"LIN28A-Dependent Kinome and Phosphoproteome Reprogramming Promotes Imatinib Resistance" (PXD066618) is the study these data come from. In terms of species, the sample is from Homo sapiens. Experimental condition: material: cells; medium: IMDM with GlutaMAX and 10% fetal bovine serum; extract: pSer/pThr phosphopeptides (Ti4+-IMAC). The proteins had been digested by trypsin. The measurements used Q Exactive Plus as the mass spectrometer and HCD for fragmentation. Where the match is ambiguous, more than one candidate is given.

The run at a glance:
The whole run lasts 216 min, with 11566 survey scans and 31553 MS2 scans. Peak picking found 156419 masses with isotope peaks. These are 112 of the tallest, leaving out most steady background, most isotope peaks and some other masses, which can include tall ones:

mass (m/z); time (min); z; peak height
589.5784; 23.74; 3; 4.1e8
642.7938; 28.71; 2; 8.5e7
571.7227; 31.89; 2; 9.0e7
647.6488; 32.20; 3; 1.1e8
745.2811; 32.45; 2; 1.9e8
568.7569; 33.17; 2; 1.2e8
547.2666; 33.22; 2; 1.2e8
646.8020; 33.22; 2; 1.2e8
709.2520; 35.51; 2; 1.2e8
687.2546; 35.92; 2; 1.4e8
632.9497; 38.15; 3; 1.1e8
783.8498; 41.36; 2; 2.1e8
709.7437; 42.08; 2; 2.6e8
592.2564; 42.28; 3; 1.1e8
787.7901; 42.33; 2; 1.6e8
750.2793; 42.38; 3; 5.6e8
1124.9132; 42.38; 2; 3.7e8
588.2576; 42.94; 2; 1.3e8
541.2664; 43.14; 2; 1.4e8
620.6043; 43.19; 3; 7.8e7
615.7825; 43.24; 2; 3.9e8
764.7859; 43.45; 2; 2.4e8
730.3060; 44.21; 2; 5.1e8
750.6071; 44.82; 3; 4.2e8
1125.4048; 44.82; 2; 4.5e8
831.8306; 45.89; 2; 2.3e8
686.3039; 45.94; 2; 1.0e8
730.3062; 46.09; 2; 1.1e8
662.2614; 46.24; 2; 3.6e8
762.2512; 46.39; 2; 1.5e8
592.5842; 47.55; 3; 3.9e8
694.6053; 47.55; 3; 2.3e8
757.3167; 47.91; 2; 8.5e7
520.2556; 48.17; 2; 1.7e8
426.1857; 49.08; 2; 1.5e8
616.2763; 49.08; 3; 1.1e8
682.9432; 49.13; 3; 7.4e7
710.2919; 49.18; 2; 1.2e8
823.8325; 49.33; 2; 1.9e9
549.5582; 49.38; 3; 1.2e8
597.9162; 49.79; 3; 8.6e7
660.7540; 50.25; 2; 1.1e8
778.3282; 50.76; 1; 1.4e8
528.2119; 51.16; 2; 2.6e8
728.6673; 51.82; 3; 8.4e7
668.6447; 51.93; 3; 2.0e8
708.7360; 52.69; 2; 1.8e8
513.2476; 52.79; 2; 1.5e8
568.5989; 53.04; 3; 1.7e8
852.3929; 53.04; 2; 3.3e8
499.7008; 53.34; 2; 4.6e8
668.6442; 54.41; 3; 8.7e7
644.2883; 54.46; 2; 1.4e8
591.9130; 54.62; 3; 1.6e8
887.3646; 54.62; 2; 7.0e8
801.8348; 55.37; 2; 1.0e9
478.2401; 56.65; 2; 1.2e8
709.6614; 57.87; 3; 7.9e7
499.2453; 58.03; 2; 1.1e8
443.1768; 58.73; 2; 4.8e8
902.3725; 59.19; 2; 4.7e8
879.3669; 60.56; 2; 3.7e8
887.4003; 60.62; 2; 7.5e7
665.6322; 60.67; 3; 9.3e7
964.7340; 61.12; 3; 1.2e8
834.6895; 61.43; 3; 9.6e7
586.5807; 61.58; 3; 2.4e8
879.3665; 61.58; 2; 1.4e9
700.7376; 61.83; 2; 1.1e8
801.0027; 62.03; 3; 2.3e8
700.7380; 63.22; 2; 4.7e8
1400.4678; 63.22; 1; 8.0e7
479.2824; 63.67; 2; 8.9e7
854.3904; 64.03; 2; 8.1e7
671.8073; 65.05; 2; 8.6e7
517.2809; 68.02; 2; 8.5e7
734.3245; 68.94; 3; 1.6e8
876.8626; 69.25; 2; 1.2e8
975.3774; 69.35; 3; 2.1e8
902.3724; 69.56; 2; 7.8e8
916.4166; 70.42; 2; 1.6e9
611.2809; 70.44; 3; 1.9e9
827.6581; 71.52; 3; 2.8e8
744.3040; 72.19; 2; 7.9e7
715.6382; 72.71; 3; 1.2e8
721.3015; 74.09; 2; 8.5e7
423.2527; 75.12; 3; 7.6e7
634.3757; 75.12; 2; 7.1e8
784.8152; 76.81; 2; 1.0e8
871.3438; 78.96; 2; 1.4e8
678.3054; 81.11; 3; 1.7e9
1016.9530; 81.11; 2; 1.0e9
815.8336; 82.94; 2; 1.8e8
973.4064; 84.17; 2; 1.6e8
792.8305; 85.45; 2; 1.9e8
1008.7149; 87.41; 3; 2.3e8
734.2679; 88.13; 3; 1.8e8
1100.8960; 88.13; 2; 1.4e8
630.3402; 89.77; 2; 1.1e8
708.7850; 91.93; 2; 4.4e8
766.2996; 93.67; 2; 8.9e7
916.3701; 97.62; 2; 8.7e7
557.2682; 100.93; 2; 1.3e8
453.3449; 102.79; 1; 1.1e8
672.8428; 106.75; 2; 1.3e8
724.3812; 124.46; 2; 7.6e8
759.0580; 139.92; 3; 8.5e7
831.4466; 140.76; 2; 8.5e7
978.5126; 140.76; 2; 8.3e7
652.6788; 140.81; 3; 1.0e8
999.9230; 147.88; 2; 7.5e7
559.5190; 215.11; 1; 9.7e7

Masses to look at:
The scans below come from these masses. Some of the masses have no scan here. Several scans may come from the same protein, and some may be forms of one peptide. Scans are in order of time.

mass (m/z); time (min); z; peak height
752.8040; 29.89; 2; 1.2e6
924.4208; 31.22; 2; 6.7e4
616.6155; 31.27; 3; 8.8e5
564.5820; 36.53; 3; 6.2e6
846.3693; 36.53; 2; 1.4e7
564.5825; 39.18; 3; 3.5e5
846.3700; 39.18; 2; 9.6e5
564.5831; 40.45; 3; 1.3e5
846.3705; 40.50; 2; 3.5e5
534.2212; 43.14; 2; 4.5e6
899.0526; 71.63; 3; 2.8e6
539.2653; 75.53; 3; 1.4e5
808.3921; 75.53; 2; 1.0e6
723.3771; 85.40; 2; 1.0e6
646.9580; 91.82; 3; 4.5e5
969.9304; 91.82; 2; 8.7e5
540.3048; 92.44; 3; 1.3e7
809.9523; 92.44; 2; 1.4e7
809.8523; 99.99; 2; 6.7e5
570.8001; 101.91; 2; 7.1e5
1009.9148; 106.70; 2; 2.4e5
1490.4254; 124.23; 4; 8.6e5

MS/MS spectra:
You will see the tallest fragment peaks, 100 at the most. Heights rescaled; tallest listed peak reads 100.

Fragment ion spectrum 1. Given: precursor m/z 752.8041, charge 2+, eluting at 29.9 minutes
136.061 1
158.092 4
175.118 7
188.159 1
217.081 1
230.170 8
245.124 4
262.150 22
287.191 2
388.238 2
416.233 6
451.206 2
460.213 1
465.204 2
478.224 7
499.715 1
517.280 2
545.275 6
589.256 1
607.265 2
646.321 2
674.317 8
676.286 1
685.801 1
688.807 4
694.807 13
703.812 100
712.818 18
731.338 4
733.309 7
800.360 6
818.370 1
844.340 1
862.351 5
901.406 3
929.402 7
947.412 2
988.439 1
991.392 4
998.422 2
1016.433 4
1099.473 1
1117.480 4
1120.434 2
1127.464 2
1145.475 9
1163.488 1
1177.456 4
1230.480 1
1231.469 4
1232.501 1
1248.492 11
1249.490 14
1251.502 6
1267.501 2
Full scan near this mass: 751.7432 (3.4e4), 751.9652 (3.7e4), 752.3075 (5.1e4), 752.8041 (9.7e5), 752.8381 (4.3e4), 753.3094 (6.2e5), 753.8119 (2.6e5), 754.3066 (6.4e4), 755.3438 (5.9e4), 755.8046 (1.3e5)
Putative peptide: [+229.1629]-GEEEGS[+79.9663]ESESR, probability 85%; or [+229.1629]-GEEEGSES[+79.9663]ESR, probability 10%
Annotated peaks (first sequence):
703.812  precursor-98^2
262.150  y2
1145.475  b9-98
674.317  b4
230.170  intact tag
478.224  y4
175.118  y1
929.402  b7-98
733.309  y7-98
416.233  b2
545.275  b3
800.360  b6-98
862.351  y8-98
245.124  y2-17
1016.433  b8-98
991.392  y9-98
731.338  b5
158.092  y1-17
607.265  y5
646.321  a4
517.280  a3
388.238  a2
287.191  b1
1120.434  y10-98
1232.501  b10-98
589.256  y5-18
217.081  ES internal
460.213  y4-18
676.286  y6-98

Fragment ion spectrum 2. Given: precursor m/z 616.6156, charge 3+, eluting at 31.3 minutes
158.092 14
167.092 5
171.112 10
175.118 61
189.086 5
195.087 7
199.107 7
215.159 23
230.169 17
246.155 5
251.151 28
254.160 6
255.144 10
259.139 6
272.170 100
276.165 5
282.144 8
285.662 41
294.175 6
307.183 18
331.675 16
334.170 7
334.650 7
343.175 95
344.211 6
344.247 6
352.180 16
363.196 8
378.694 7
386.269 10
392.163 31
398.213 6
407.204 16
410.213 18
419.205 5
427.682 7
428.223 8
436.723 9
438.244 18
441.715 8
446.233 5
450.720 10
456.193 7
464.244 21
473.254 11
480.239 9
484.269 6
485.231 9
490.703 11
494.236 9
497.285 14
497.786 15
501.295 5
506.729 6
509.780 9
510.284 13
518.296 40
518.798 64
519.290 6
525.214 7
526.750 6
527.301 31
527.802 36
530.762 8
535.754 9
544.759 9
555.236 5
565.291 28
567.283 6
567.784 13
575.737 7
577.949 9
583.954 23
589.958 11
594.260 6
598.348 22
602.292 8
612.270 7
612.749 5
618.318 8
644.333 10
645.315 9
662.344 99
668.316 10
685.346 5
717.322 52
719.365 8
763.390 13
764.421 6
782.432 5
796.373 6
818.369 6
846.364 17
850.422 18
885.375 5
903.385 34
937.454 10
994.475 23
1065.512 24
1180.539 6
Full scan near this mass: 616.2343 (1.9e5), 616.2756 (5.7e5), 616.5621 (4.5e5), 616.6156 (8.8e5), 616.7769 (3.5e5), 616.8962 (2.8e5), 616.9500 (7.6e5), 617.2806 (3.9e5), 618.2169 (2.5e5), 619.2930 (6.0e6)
Putative peptide: [+229.1629]-RDS[+79.9663]DAGSSTPTTSTR, probability 99%
Annotated peaks:
662.344  y6
343.175  b4-98^2
175.118  y1
285.662  b3-98^2
392.163  b4^2
251.151  b2^2
565.291  y5
1065.512  y11
994.475  y10
583.954  precursor-98^3
464.244  y4
850.422  y8
230.169  intact tag
331.675  y6^2
407.204  b6-98^2
158.092  y1-17
763.390  y7
490.703  b7-18^2
450.720  b7-98^2
937.454  y9
644.333  y6-18
386.269  b1
171.112  TP-28 internal
645.315  y6-17
544.759  b9-98^2
494.236  b8-98^2
363.196  y3
378.694  b5-98^2
427.682  b5^2
456.193  b6^2
334.650  b3^2
199.107  TP internal
1180.539  y12
259.139  y2-17
484.269  b2-17
276.165  y2
501.295  b2
189.086  ST internal
685.346  b4-98
446.233  y4-18

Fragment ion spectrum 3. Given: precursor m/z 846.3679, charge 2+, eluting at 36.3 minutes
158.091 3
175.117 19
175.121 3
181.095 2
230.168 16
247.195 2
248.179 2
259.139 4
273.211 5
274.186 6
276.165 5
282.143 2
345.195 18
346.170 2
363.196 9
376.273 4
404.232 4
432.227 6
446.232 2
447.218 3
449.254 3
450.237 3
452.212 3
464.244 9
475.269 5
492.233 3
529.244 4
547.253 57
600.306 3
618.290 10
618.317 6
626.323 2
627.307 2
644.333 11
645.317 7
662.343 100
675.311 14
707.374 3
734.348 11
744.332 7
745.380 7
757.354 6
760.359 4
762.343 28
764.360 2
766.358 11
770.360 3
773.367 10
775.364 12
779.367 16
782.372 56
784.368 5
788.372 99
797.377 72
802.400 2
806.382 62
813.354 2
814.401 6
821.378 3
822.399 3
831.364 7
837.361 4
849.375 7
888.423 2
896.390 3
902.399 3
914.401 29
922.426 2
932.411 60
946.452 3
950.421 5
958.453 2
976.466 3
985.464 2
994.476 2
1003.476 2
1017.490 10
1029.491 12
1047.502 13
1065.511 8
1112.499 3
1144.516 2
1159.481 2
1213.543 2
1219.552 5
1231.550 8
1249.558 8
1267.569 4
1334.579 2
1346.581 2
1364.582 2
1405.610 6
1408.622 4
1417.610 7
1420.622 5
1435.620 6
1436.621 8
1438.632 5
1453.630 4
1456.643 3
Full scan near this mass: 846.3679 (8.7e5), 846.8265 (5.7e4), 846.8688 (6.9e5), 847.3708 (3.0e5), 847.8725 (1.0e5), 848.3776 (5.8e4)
Compared with scan 2, this peptide measures about 156.10 Da lighter. Shared peaks include that scan's y1, y2, y3, y4 and y6. Moved by the same mass: scan 2's b2 to 345.195 (b1 here).
Putative peptide: [+229.1629]-DSDAGSST[+79.9663]PTTSTR, probability 98%
Annotated peaks:
662.343  y6
797.377  precursor-98^2
932.411  b8-98
547.253  b3
762.343  b6
175.117  y1
345.195  b1
230.168  intact tag
675.311  b5
1047.502  y11-98
644.333  y6-18
734.348  a6
618.290  b4
363.196  y3
464.244  y4
1231.550  b11-98
1249.558  y13-98
849.375  b7
744.332  b6-18
745.380  y7-98
645.317  y6-17
831.364  b7-18
432.227  b2
276.165  y2
259.139  y2-17
404.232  a2
529.244  b3-18
837.361  precursor-18^2
158.091  y1-17
821.378  a7
976.466  y10-98
447.218  y4-17
346.170  y3-17
446.232  y4-18

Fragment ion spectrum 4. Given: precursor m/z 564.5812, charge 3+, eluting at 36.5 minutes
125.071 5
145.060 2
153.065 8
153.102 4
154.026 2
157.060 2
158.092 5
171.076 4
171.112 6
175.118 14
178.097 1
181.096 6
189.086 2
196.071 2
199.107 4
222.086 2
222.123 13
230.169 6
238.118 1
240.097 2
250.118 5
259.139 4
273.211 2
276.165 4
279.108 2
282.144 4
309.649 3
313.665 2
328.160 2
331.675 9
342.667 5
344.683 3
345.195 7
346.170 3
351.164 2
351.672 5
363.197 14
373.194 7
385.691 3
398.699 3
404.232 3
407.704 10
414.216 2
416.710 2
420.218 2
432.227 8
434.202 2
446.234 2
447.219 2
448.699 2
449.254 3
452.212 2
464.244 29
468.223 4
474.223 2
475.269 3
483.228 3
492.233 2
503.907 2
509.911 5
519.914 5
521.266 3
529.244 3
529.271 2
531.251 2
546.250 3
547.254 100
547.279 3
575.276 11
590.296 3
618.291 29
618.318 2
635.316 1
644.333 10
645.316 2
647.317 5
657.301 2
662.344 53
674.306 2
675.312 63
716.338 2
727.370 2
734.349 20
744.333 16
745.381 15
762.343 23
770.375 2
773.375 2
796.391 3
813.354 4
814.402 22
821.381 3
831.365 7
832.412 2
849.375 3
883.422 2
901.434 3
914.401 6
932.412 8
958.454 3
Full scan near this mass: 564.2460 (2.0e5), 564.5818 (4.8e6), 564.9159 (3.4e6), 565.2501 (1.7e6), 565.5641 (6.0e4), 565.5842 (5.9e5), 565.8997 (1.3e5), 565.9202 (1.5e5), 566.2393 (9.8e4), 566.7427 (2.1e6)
The same neutral mass as scan 3, at another charge and at about the same time. Recurring here: scan 3's b5, b6, b7, y1, y2, y3, y4 and y6.
Putative peptide: [+229.1629]-DSDAGSST[+79.9663]PTTSTR, probability 99%
Annotated peaks:
547.254  b3
675.312  b5
662.344  y6
618.291  b4
464.244  y4
762.343  b6
734.349  a6
744.333  b6-18
745.381  y7-98
175.118  y1
363.197  y3
644.333  y6-18
331.675  y6^2
432.227  b2
932.412  b8-98
373.194  y7-98^2
831.365  b7-18
345.195  b1
181.096  PT-18 internal
171.112  PT-28 internal
230.169  intact tag
647.317  a5
158.092  y1-17
276.165  y2
199.107  PT internal
259.139  y2-17
171.076  TS-18 internal
590.296  a4
529.244  b3-18
821.381  a7
547.279  y5-18
346.170  y3-17
849.375  b7
404.232  a2
416.710  y8-98^2
645.316  y6-17
657.301  b5-18
446.234  y4-18
145.060  GS internal
414.216  b2-18
832.412  y8-98
447.219  y4-17
189.086  TS internal

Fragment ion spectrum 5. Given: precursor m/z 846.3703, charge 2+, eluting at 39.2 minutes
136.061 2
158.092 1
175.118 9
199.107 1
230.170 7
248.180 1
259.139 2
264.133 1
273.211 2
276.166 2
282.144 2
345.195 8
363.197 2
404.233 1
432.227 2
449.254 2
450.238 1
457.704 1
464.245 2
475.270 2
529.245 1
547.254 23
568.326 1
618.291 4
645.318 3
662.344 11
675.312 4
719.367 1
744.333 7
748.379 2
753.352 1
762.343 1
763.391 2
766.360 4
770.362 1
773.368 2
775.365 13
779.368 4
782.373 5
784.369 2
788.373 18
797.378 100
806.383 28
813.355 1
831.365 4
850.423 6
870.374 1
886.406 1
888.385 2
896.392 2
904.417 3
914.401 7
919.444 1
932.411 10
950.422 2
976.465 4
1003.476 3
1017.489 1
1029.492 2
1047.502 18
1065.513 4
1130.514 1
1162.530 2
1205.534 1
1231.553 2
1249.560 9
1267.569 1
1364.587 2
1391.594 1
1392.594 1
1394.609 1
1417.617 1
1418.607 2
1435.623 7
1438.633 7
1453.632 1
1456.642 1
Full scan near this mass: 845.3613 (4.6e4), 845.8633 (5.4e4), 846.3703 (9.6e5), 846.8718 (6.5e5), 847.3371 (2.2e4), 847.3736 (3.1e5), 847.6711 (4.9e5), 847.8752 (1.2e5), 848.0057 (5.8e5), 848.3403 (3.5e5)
Same neutral mass as scan 4, in a different charge state, but 3 min later. A modification may sit on another residue here, which would move the fragments between the two sites. Recurring here: scan 4's b3, b4, b5, y1, y2, y3, y4 and y6.
Putative peptide: [+229.1629]-DSDAGS[+79.9663]STPTTSTR, probability 85%; or [+229.1629]-DSDAGSS[+79.9663]TPTTSTR, probability 15%
Annotated peaks (first sequence):
797.378  precursor-98^2
547.254  b3
1047.502  y11-98
662.344  y6
932.411  b8-98
175.118  y1
1249.560  y13-98
345.195  b1
230.170  intact tag
744.333  b6-98
850.423  y8
831.365  b7-98
618.291  b4
675.312  b5
976.465  y10-98
645.318  y6-17
763.391  y7
432.227  b2
1231.553  b11-98
259.139  y2-17
464.245  y4
1162.530  y12-98
276.166  y2
363.197  y3
1130.514  b10-98
158.092  y1-17
919.444  y9-98
529.245  b3-18
404.233  a2
199.107  TP internal

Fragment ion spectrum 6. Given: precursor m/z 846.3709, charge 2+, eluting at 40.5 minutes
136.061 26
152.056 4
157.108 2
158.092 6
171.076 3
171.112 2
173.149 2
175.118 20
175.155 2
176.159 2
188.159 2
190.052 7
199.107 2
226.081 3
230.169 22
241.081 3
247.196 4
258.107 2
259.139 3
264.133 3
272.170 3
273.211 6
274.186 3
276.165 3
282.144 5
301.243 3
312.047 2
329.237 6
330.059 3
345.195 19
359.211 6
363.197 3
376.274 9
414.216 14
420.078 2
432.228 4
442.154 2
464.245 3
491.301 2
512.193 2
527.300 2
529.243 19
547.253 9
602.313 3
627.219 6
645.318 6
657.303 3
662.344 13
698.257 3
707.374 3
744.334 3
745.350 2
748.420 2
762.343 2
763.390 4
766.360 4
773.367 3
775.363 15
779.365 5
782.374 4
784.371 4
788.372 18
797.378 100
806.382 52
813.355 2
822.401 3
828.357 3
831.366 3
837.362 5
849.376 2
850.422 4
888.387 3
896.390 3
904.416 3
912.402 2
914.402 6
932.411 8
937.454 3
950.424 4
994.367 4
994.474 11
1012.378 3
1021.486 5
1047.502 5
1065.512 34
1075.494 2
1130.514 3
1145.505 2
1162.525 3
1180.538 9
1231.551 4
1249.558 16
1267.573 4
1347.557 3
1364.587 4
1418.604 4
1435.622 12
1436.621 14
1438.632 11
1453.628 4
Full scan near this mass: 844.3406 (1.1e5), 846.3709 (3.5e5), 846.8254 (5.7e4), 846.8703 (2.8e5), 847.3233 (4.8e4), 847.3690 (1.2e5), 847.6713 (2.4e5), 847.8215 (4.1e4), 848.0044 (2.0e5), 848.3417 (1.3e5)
The same precursor as scan 5. A modification may sit on another residue here, which would move the fragments between the two sites. Shared peaks include that scan's b1, y1, y2, y3, y4, y6, y7 and y8.
Putative peptide: [+229.1629]-DS[+79.9663]DAGSSTPTTSTR, probability 99%
Annotated peaks:
797.378  precursor-98^2
1065.512  y11
230.169  intact tag
175.118  y1
529.243  b3-98
345.195  b1
1249.558  y13-98
414.216  b2-98
662.344  y6
994.474  y10
1180.538  y12
932.411  b8-98
645.318  y6-17
627.219  b3
158.092  y1-17
1047.502  y11-18
837.362  precursor-18^2
850.422  y8
1231.551  b11-98
763.390  y7
259.139  y2-17
657.303  b5-98
744.334  b6-98
937.454  y9
464.245  y4
831.366  b7-98
363.197  y3
698.257  b4
1012.378  b8-18
276.165  y2
1162.525  y12-18
1130.514  b10-98
199.107  TP internal
512.193  b2
157.108  y1-18
171.112  TP-28 internal

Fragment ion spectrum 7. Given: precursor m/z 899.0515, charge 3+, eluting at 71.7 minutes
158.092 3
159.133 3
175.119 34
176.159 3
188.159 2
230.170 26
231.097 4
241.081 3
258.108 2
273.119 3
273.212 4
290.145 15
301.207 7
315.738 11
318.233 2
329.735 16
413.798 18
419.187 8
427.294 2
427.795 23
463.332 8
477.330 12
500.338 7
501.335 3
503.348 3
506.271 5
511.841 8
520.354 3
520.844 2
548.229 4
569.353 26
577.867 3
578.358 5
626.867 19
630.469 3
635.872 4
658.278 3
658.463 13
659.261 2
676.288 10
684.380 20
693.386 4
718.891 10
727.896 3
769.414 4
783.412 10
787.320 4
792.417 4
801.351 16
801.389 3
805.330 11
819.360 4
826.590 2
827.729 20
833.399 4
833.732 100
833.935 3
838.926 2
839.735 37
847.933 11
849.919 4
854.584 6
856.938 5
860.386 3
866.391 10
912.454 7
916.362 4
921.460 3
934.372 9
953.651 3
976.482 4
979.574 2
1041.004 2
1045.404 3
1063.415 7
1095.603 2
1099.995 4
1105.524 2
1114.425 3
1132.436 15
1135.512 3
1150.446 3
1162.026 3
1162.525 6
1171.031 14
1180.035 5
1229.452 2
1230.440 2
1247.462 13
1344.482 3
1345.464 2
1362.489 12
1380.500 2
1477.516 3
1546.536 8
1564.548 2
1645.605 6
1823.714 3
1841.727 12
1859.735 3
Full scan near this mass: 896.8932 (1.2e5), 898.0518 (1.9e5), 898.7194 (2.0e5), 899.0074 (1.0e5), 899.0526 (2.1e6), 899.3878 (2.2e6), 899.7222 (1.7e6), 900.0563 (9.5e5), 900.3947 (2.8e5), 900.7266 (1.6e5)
Putative peptide: [+229.1629]-AK[+229.1629]PVVS[+79.9663]DDDS[+79.9663]EEEQEEDR, probability 99%
Annotated peaks:
175.119  y1
230.170  intact tag
569.353  b7-98^2
427.795  b4^2
684.380  b9-98^2
626.867  b8-98^2
329.735  b2^2
290.145  y2
1132.436  y9-98
1247.462  y10-98
658.463  b2
1362.489  y11-98
477.330  b5^2
805.330  y6
676.288  y5
866.391  precursor-98^3
934.372  y7
511.841  b6-98^2
419.187  y3
301.207  b1
1063.415  y8
854.584  b4
273.212  a1
548.229  y4
916.362  y7-18
787.320  y6-18
1477.516  y12-98
1045.404  y8-18
158.092  y1-17
630.469  a2
658.278  y5-18
273.119  y2-17
953.651  b5
659.261  y5-17
826.590  a4
258.108  EQ internal

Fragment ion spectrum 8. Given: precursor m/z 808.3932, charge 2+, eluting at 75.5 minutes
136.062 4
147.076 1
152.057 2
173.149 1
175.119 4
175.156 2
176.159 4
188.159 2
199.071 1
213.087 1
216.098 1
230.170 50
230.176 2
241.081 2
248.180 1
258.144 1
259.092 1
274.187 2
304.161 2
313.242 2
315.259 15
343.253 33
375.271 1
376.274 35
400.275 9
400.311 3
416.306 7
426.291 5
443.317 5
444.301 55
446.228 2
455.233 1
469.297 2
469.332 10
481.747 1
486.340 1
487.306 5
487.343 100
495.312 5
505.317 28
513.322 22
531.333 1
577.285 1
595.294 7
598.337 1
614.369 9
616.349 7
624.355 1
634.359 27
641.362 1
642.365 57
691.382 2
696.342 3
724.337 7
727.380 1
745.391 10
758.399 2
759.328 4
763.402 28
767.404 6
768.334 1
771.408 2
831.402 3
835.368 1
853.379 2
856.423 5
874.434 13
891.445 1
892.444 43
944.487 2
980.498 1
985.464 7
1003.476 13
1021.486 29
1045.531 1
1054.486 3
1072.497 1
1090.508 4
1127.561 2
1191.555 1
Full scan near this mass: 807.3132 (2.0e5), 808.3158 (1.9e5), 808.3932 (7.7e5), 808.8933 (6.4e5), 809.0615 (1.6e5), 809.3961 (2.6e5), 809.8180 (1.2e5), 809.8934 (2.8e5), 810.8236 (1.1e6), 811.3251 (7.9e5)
Putative peptide: [+229.1629]-LTC[+47.9847]EEEEEK[+229.1629], probability 90%
Annotated peaks:
444.301  b2
230.170  intact tag
892.444  y5
376.274  y1
343.253  b1
1021.486  y6
763.402  y4
505.317  y2
634.359  y3
315.259  a1
1003.476  y6-18
874.434  y5-18
745.391  y4-18
595.294  b3
416.306  a2
724.337  b4
616.349  y3-18
426.291  b2-18
487.306  y2-18
696.342  a4
241.081  EE-18 internal
853.379  b5
259.092  EE internal
577.285  b3-18
835.368  b5-18

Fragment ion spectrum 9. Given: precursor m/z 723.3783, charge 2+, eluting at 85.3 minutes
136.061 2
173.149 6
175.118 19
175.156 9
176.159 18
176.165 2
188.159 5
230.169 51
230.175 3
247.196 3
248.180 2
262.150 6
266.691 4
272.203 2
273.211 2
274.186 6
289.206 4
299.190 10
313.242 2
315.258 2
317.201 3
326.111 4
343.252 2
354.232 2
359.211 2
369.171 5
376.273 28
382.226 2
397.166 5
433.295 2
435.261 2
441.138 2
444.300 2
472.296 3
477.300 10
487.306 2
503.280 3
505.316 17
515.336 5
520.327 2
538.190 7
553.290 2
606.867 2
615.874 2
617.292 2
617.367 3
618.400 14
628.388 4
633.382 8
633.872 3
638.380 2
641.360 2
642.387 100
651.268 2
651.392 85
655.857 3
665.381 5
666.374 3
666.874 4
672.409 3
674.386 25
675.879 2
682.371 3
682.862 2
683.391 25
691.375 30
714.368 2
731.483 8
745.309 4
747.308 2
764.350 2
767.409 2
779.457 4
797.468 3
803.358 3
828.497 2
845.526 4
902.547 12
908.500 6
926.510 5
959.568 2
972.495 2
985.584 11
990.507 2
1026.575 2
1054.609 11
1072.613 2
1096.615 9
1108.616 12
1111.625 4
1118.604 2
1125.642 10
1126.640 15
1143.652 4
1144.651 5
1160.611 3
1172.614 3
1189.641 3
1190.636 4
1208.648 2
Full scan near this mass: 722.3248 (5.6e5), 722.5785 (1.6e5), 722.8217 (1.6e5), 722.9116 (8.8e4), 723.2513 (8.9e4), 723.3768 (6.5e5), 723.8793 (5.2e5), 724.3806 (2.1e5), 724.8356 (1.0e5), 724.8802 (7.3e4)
Putative peptide: [+229.1629]-S[+79.9663]M[+15.9949]GNLLEK[+229.1629], probability 99%
Annotated peaks:
230.169  intact tag
691.375  precursor-64^2
376.273  y1
674.386  precursor-98^2
505.316  y2
618.400  y3
902.547  y6
985.584  y7-64
731.483  y4
397.166  b1
369.171  a1
845.526  y5
764.350  b5-64
651.268  b4-64
617.292  b4-98
972.495  b7-98
828.497  y5-17
487.306  y2-18
714.368  precursor-18^2

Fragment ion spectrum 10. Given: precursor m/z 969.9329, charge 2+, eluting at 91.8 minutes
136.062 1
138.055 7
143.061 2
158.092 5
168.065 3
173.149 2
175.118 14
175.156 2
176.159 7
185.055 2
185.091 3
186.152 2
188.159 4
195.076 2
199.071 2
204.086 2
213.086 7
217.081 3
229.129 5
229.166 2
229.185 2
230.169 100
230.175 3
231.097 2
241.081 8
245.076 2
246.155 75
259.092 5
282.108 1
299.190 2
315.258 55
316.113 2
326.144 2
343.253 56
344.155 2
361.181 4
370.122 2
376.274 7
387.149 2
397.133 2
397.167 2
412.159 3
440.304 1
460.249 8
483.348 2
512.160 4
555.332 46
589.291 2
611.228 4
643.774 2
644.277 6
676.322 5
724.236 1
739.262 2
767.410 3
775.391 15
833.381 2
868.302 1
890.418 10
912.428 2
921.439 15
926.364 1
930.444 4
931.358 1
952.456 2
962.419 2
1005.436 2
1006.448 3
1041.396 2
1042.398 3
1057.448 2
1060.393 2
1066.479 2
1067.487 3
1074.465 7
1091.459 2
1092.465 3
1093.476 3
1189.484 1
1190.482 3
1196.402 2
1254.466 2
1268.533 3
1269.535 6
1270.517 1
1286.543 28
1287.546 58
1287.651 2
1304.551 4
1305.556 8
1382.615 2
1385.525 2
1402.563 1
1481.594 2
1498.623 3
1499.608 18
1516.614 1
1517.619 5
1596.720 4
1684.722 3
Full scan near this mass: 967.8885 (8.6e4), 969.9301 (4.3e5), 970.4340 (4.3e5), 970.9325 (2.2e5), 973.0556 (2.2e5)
Putative peptide: [+229.1629]-IPDPDS[+79.9663]DDVSEVDAR, probability 99%
Annotated peaks:
230.169  intact tag
246.155  y2
343.253  b1
315.258  a1
555.332  b3
1286.543  y12-98
775.391  y7
175.118  y1
890.418  y8
460.249  y4
1074.465  y10-98
213.086  PD internal
676.322  y6
158.092  y1-17
229.129  y2-17
361.181  y3
767.410  b5
1498.623  y14-98
217.081  SE internal
185.091  PD-28 internal
1006.448  y9 iso1
199.071  SE-18 internal
1005.436  y9
344.155  y3-17
643.774  y12-98^2
589.291  y5
1066.479  b8-98
1189.484  y11-98
440.304  b2

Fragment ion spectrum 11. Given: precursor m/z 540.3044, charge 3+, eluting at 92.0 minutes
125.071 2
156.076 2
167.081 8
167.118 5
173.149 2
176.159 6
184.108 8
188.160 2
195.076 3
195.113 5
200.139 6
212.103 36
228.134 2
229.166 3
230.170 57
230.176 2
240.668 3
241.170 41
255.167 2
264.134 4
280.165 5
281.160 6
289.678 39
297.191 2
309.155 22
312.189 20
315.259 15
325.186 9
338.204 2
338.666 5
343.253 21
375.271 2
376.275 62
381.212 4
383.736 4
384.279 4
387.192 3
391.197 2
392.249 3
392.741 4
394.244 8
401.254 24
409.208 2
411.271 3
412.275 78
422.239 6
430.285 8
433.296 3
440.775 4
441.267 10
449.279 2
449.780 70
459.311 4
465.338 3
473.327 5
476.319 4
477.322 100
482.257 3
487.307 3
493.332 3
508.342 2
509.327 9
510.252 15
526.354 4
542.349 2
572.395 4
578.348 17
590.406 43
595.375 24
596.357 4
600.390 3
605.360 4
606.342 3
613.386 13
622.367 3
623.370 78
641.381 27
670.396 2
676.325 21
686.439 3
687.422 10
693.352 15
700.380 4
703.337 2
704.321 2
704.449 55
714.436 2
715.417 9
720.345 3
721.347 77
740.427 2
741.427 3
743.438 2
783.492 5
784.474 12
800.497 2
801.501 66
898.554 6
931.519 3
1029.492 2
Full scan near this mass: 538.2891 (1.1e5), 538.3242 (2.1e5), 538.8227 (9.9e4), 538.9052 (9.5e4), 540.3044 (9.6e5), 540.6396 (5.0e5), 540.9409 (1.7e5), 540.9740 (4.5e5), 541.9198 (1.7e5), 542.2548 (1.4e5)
Putative peptide: [+229.1629]-LS[+79.9663]PNPPNLTK[+229.1629], probability 99%
Annotated peaks:
477.322  y2
412.275  b2-98
623.370  b4-98
721.347  b4
449.780  y6^2
801.501  y5
376.275  y1
230.170  intact tag
704.449  y4
590.406  y3
212.103  PN internal
401.254  y5^2
309.155  PNP internal
343.253  b1
693.352  a4
315.259  a1
510.252  b2
784.474  y5-17
687.422  y4-17
441.267  y6-17^2
509.327  b3-98
325.186  PNL internal
184.108  PN-28 internal
898.554  y6
200.139  NL-28 internal
422.239  PPNL internal
195.113  PP internal
783.492  y5-18
167.118  PP-28 internal
459.311  y2-18
440.775  y6-18^2
572.395  y3-18
392.741  y5-17^2
392.249  y5-18^2
931.519  b7-98
686.439  y4-18
482.257  a2
228.134  NL internal
704.321  b4-17
703.337  b4-18
1029.492  b7
338.204  y7^3

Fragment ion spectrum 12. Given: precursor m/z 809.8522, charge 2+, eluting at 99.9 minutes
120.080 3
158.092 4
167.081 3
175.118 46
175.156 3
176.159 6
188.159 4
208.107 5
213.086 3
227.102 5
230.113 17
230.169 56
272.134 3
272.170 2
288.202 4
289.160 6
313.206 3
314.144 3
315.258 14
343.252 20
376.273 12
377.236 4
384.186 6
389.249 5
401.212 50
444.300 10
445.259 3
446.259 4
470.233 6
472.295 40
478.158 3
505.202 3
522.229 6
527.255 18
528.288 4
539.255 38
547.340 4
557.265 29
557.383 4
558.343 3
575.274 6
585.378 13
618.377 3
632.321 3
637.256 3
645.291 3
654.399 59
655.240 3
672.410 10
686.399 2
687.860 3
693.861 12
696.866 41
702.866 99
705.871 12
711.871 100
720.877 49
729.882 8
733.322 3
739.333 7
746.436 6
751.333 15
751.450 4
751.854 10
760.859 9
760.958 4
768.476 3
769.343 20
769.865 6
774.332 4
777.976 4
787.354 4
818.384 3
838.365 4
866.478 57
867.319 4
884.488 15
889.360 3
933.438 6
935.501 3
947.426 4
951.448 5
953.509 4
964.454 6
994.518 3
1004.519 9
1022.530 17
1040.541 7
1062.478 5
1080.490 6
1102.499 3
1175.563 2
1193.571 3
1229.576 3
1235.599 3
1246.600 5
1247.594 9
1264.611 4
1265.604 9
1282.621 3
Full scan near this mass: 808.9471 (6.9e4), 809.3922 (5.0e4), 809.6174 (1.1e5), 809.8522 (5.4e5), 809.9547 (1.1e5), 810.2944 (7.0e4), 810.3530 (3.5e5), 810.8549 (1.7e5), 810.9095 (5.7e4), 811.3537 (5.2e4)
Putative peptide: [+229.1629]-LEIS[+79.9663]PDSS[+79.9663]PER, probability 99%
Annotated peaks:
654.399  b4-98
866.478  b6-98
230.169  intact tag
401.212  y3
175.118  y1
472.295  b2
557.265  y5-98
769.343  y7-98
343.252  b1
315.258  a1
585.378  b3
444.300  a2
760.859  precursor-98^2
470.233  y4-98
964.454  b6
384.186  y3-17
557.383  a3
751.450  b5-98
158.092  y1-17
867.319  y7
953.509  b7-98
655.240  y5

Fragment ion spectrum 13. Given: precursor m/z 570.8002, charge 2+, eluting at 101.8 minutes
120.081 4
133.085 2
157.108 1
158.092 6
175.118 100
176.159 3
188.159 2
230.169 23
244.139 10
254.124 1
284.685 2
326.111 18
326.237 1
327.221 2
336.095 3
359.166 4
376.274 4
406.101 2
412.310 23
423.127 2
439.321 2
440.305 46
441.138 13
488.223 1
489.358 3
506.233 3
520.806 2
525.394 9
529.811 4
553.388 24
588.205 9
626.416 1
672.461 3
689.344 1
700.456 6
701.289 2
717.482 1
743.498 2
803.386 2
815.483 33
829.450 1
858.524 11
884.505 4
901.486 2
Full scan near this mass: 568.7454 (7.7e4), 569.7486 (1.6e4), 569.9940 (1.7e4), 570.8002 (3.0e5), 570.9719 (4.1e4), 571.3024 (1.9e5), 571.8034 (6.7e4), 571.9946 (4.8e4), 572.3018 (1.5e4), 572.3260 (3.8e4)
Putative peptide: unidentified

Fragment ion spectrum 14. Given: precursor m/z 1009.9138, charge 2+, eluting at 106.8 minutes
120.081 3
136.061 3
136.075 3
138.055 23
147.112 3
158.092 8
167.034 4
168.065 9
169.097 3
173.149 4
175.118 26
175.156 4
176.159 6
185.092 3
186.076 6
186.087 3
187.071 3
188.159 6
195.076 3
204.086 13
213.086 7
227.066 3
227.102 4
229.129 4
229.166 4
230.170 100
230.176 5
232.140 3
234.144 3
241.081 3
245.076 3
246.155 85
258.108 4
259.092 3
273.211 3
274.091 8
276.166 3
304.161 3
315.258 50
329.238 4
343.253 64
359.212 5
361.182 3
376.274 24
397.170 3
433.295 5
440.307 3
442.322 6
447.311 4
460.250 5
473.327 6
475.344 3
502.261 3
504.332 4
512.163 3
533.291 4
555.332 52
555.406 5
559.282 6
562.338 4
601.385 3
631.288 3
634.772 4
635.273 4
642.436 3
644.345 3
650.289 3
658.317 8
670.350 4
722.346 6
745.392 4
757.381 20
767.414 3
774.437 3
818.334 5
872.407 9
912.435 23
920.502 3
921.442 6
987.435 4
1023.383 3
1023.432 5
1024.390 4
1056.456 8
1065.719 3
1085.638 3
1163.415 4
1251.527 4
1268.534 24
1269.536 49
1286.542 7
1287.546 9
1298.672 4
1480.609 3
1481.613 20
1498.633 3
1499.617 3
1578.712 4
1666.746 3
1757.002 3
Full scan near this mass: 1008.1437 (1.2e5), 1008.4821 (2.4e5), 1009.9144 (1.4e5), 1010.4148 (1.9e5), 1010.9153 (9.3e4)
Relative to scan 10, the neutral mass is about 79.96 Da heavier. Shared peaks include that scan's b1, b2, b3, b5, y1, y2, y3 and y4.
Putative peptide: [+229.1629]-IPDPDS[+79.9663]DDVS[+79.9663]EVDAR, probability 99%
Annotated peaks:
230.170  intact tag
246.155  y2
343.253  b1
555.332  b3
315.258  a1
175.118  y1
757.381  y7-98
872.407  y8-98
658.317  y6-98
158.092  y1-17
460.250  y4
229.129  y2-17
987.435  y9-98
440.307  b2
767.414  b5
361.182  y3

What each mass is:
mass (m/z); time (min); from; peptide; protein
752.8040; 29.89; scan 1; [+229.1629]-GEEEGS[+79.9663]ESESR (site uncertain); SMARCA4
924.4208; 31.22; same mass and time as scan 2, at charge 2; [+229.1629]-RDS[+79.9663]DAGSSTPTTSTR; SMARCA4
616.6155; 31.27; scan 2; [+229.1629]-RDS[+79.9663]DAGSSTPTTSTR; SMARCA4
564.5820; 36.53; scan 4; [+229.1629]-DSDAGSST[+79.9663]PTTSTR; SMARCA4
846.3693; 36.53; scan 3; [+229.1629]-DSDAGSST[+79.9663]PTTSTR; SMARCA4
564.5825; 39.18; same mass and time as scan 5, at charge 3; [+229.1629]-DSDAGS[+79.9663]STPTTSTR (site uncertain); SMARCA4
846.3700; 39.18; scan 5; [+229.1629]-DSDAGS[+79.9663]STPTTSTR (site uncertain); SMARCA4
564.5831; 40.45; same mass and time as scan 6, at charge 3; [+229.1629]-DS[+79.9663]DAGSSTPTTSTR; SMARCA4
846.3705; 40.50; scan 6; [+229.1629]-DS[+79.9663]DAGSSTPTTSTR; SMARCA4
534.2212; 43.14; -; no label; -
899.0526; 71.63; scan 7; [+229.1629]-AK[+229.1629]PVVS[+79.9663]DDDS[+79.9663]EEEQEEDR; SMARCA4
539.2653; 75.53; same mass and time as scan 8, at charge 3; [+229.1629]-LTC[+47.9847]EEEEEK[+229.1629]; SMARCA4 (or a close relative)
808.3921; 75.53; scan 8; [+229.1629]-LTC[+47.9847]EEEEEK[+229.1629]; SMARCA4 (or a close relative)
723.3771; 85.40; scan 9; [+229.1629]-S[+79.9663]M[+15.9949]GNLLEK[+229.1629]; PKP2
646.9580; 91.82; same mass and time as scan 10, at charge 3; [+229.1629]-IPDPDS[+79.9663]DDVSEVDAR; SMARCA4
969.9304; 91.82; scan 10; [+229.1629]-IPDPDS[+79.9663]DDVSEVDAR; SMARCA4
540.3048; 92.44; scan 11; [+229.1629]-LS[+79.9663]PNPPNLTK[+229.1629]; SMARCA4
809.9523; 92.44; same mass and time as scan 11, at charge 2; [+229.1629]-LS[+79.9663]PNPPNLTK[+229.1629]; SMARCA4
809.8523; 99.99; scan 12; [+229.1629]-LEIS[+79.9663]PDSS[+79.9663]PER; PKP2
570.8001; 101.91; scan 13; no label; -
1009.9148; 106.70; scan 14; [+229.1629]-IPDPDS[+79.9663]DDVS[+79.9663]EVDAR; SMARCA4
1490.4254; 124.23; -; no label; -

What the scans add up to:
- Scans 1, 2, 3, 4, 5, 6, 7, 8, 10, 11 and 14: 7 peptides of SWI/SNF-related matrix-associated actin-dependent regulator of chromatin subfamily A member 4 (SMARCA4, P51532). These scans cover residues 690-704, 1357-1365, 1415-1429, 1451-1460, 1581-1591 and 1622-1639 of its 1647 residues. 1 of the peptides could also come from a close relative.
- Scans 9 and 12: 2 peptides of Plakophilin-2 (PKP2, Q99959). These scans cover residues 148-158 and 251-258 of its 881 residues.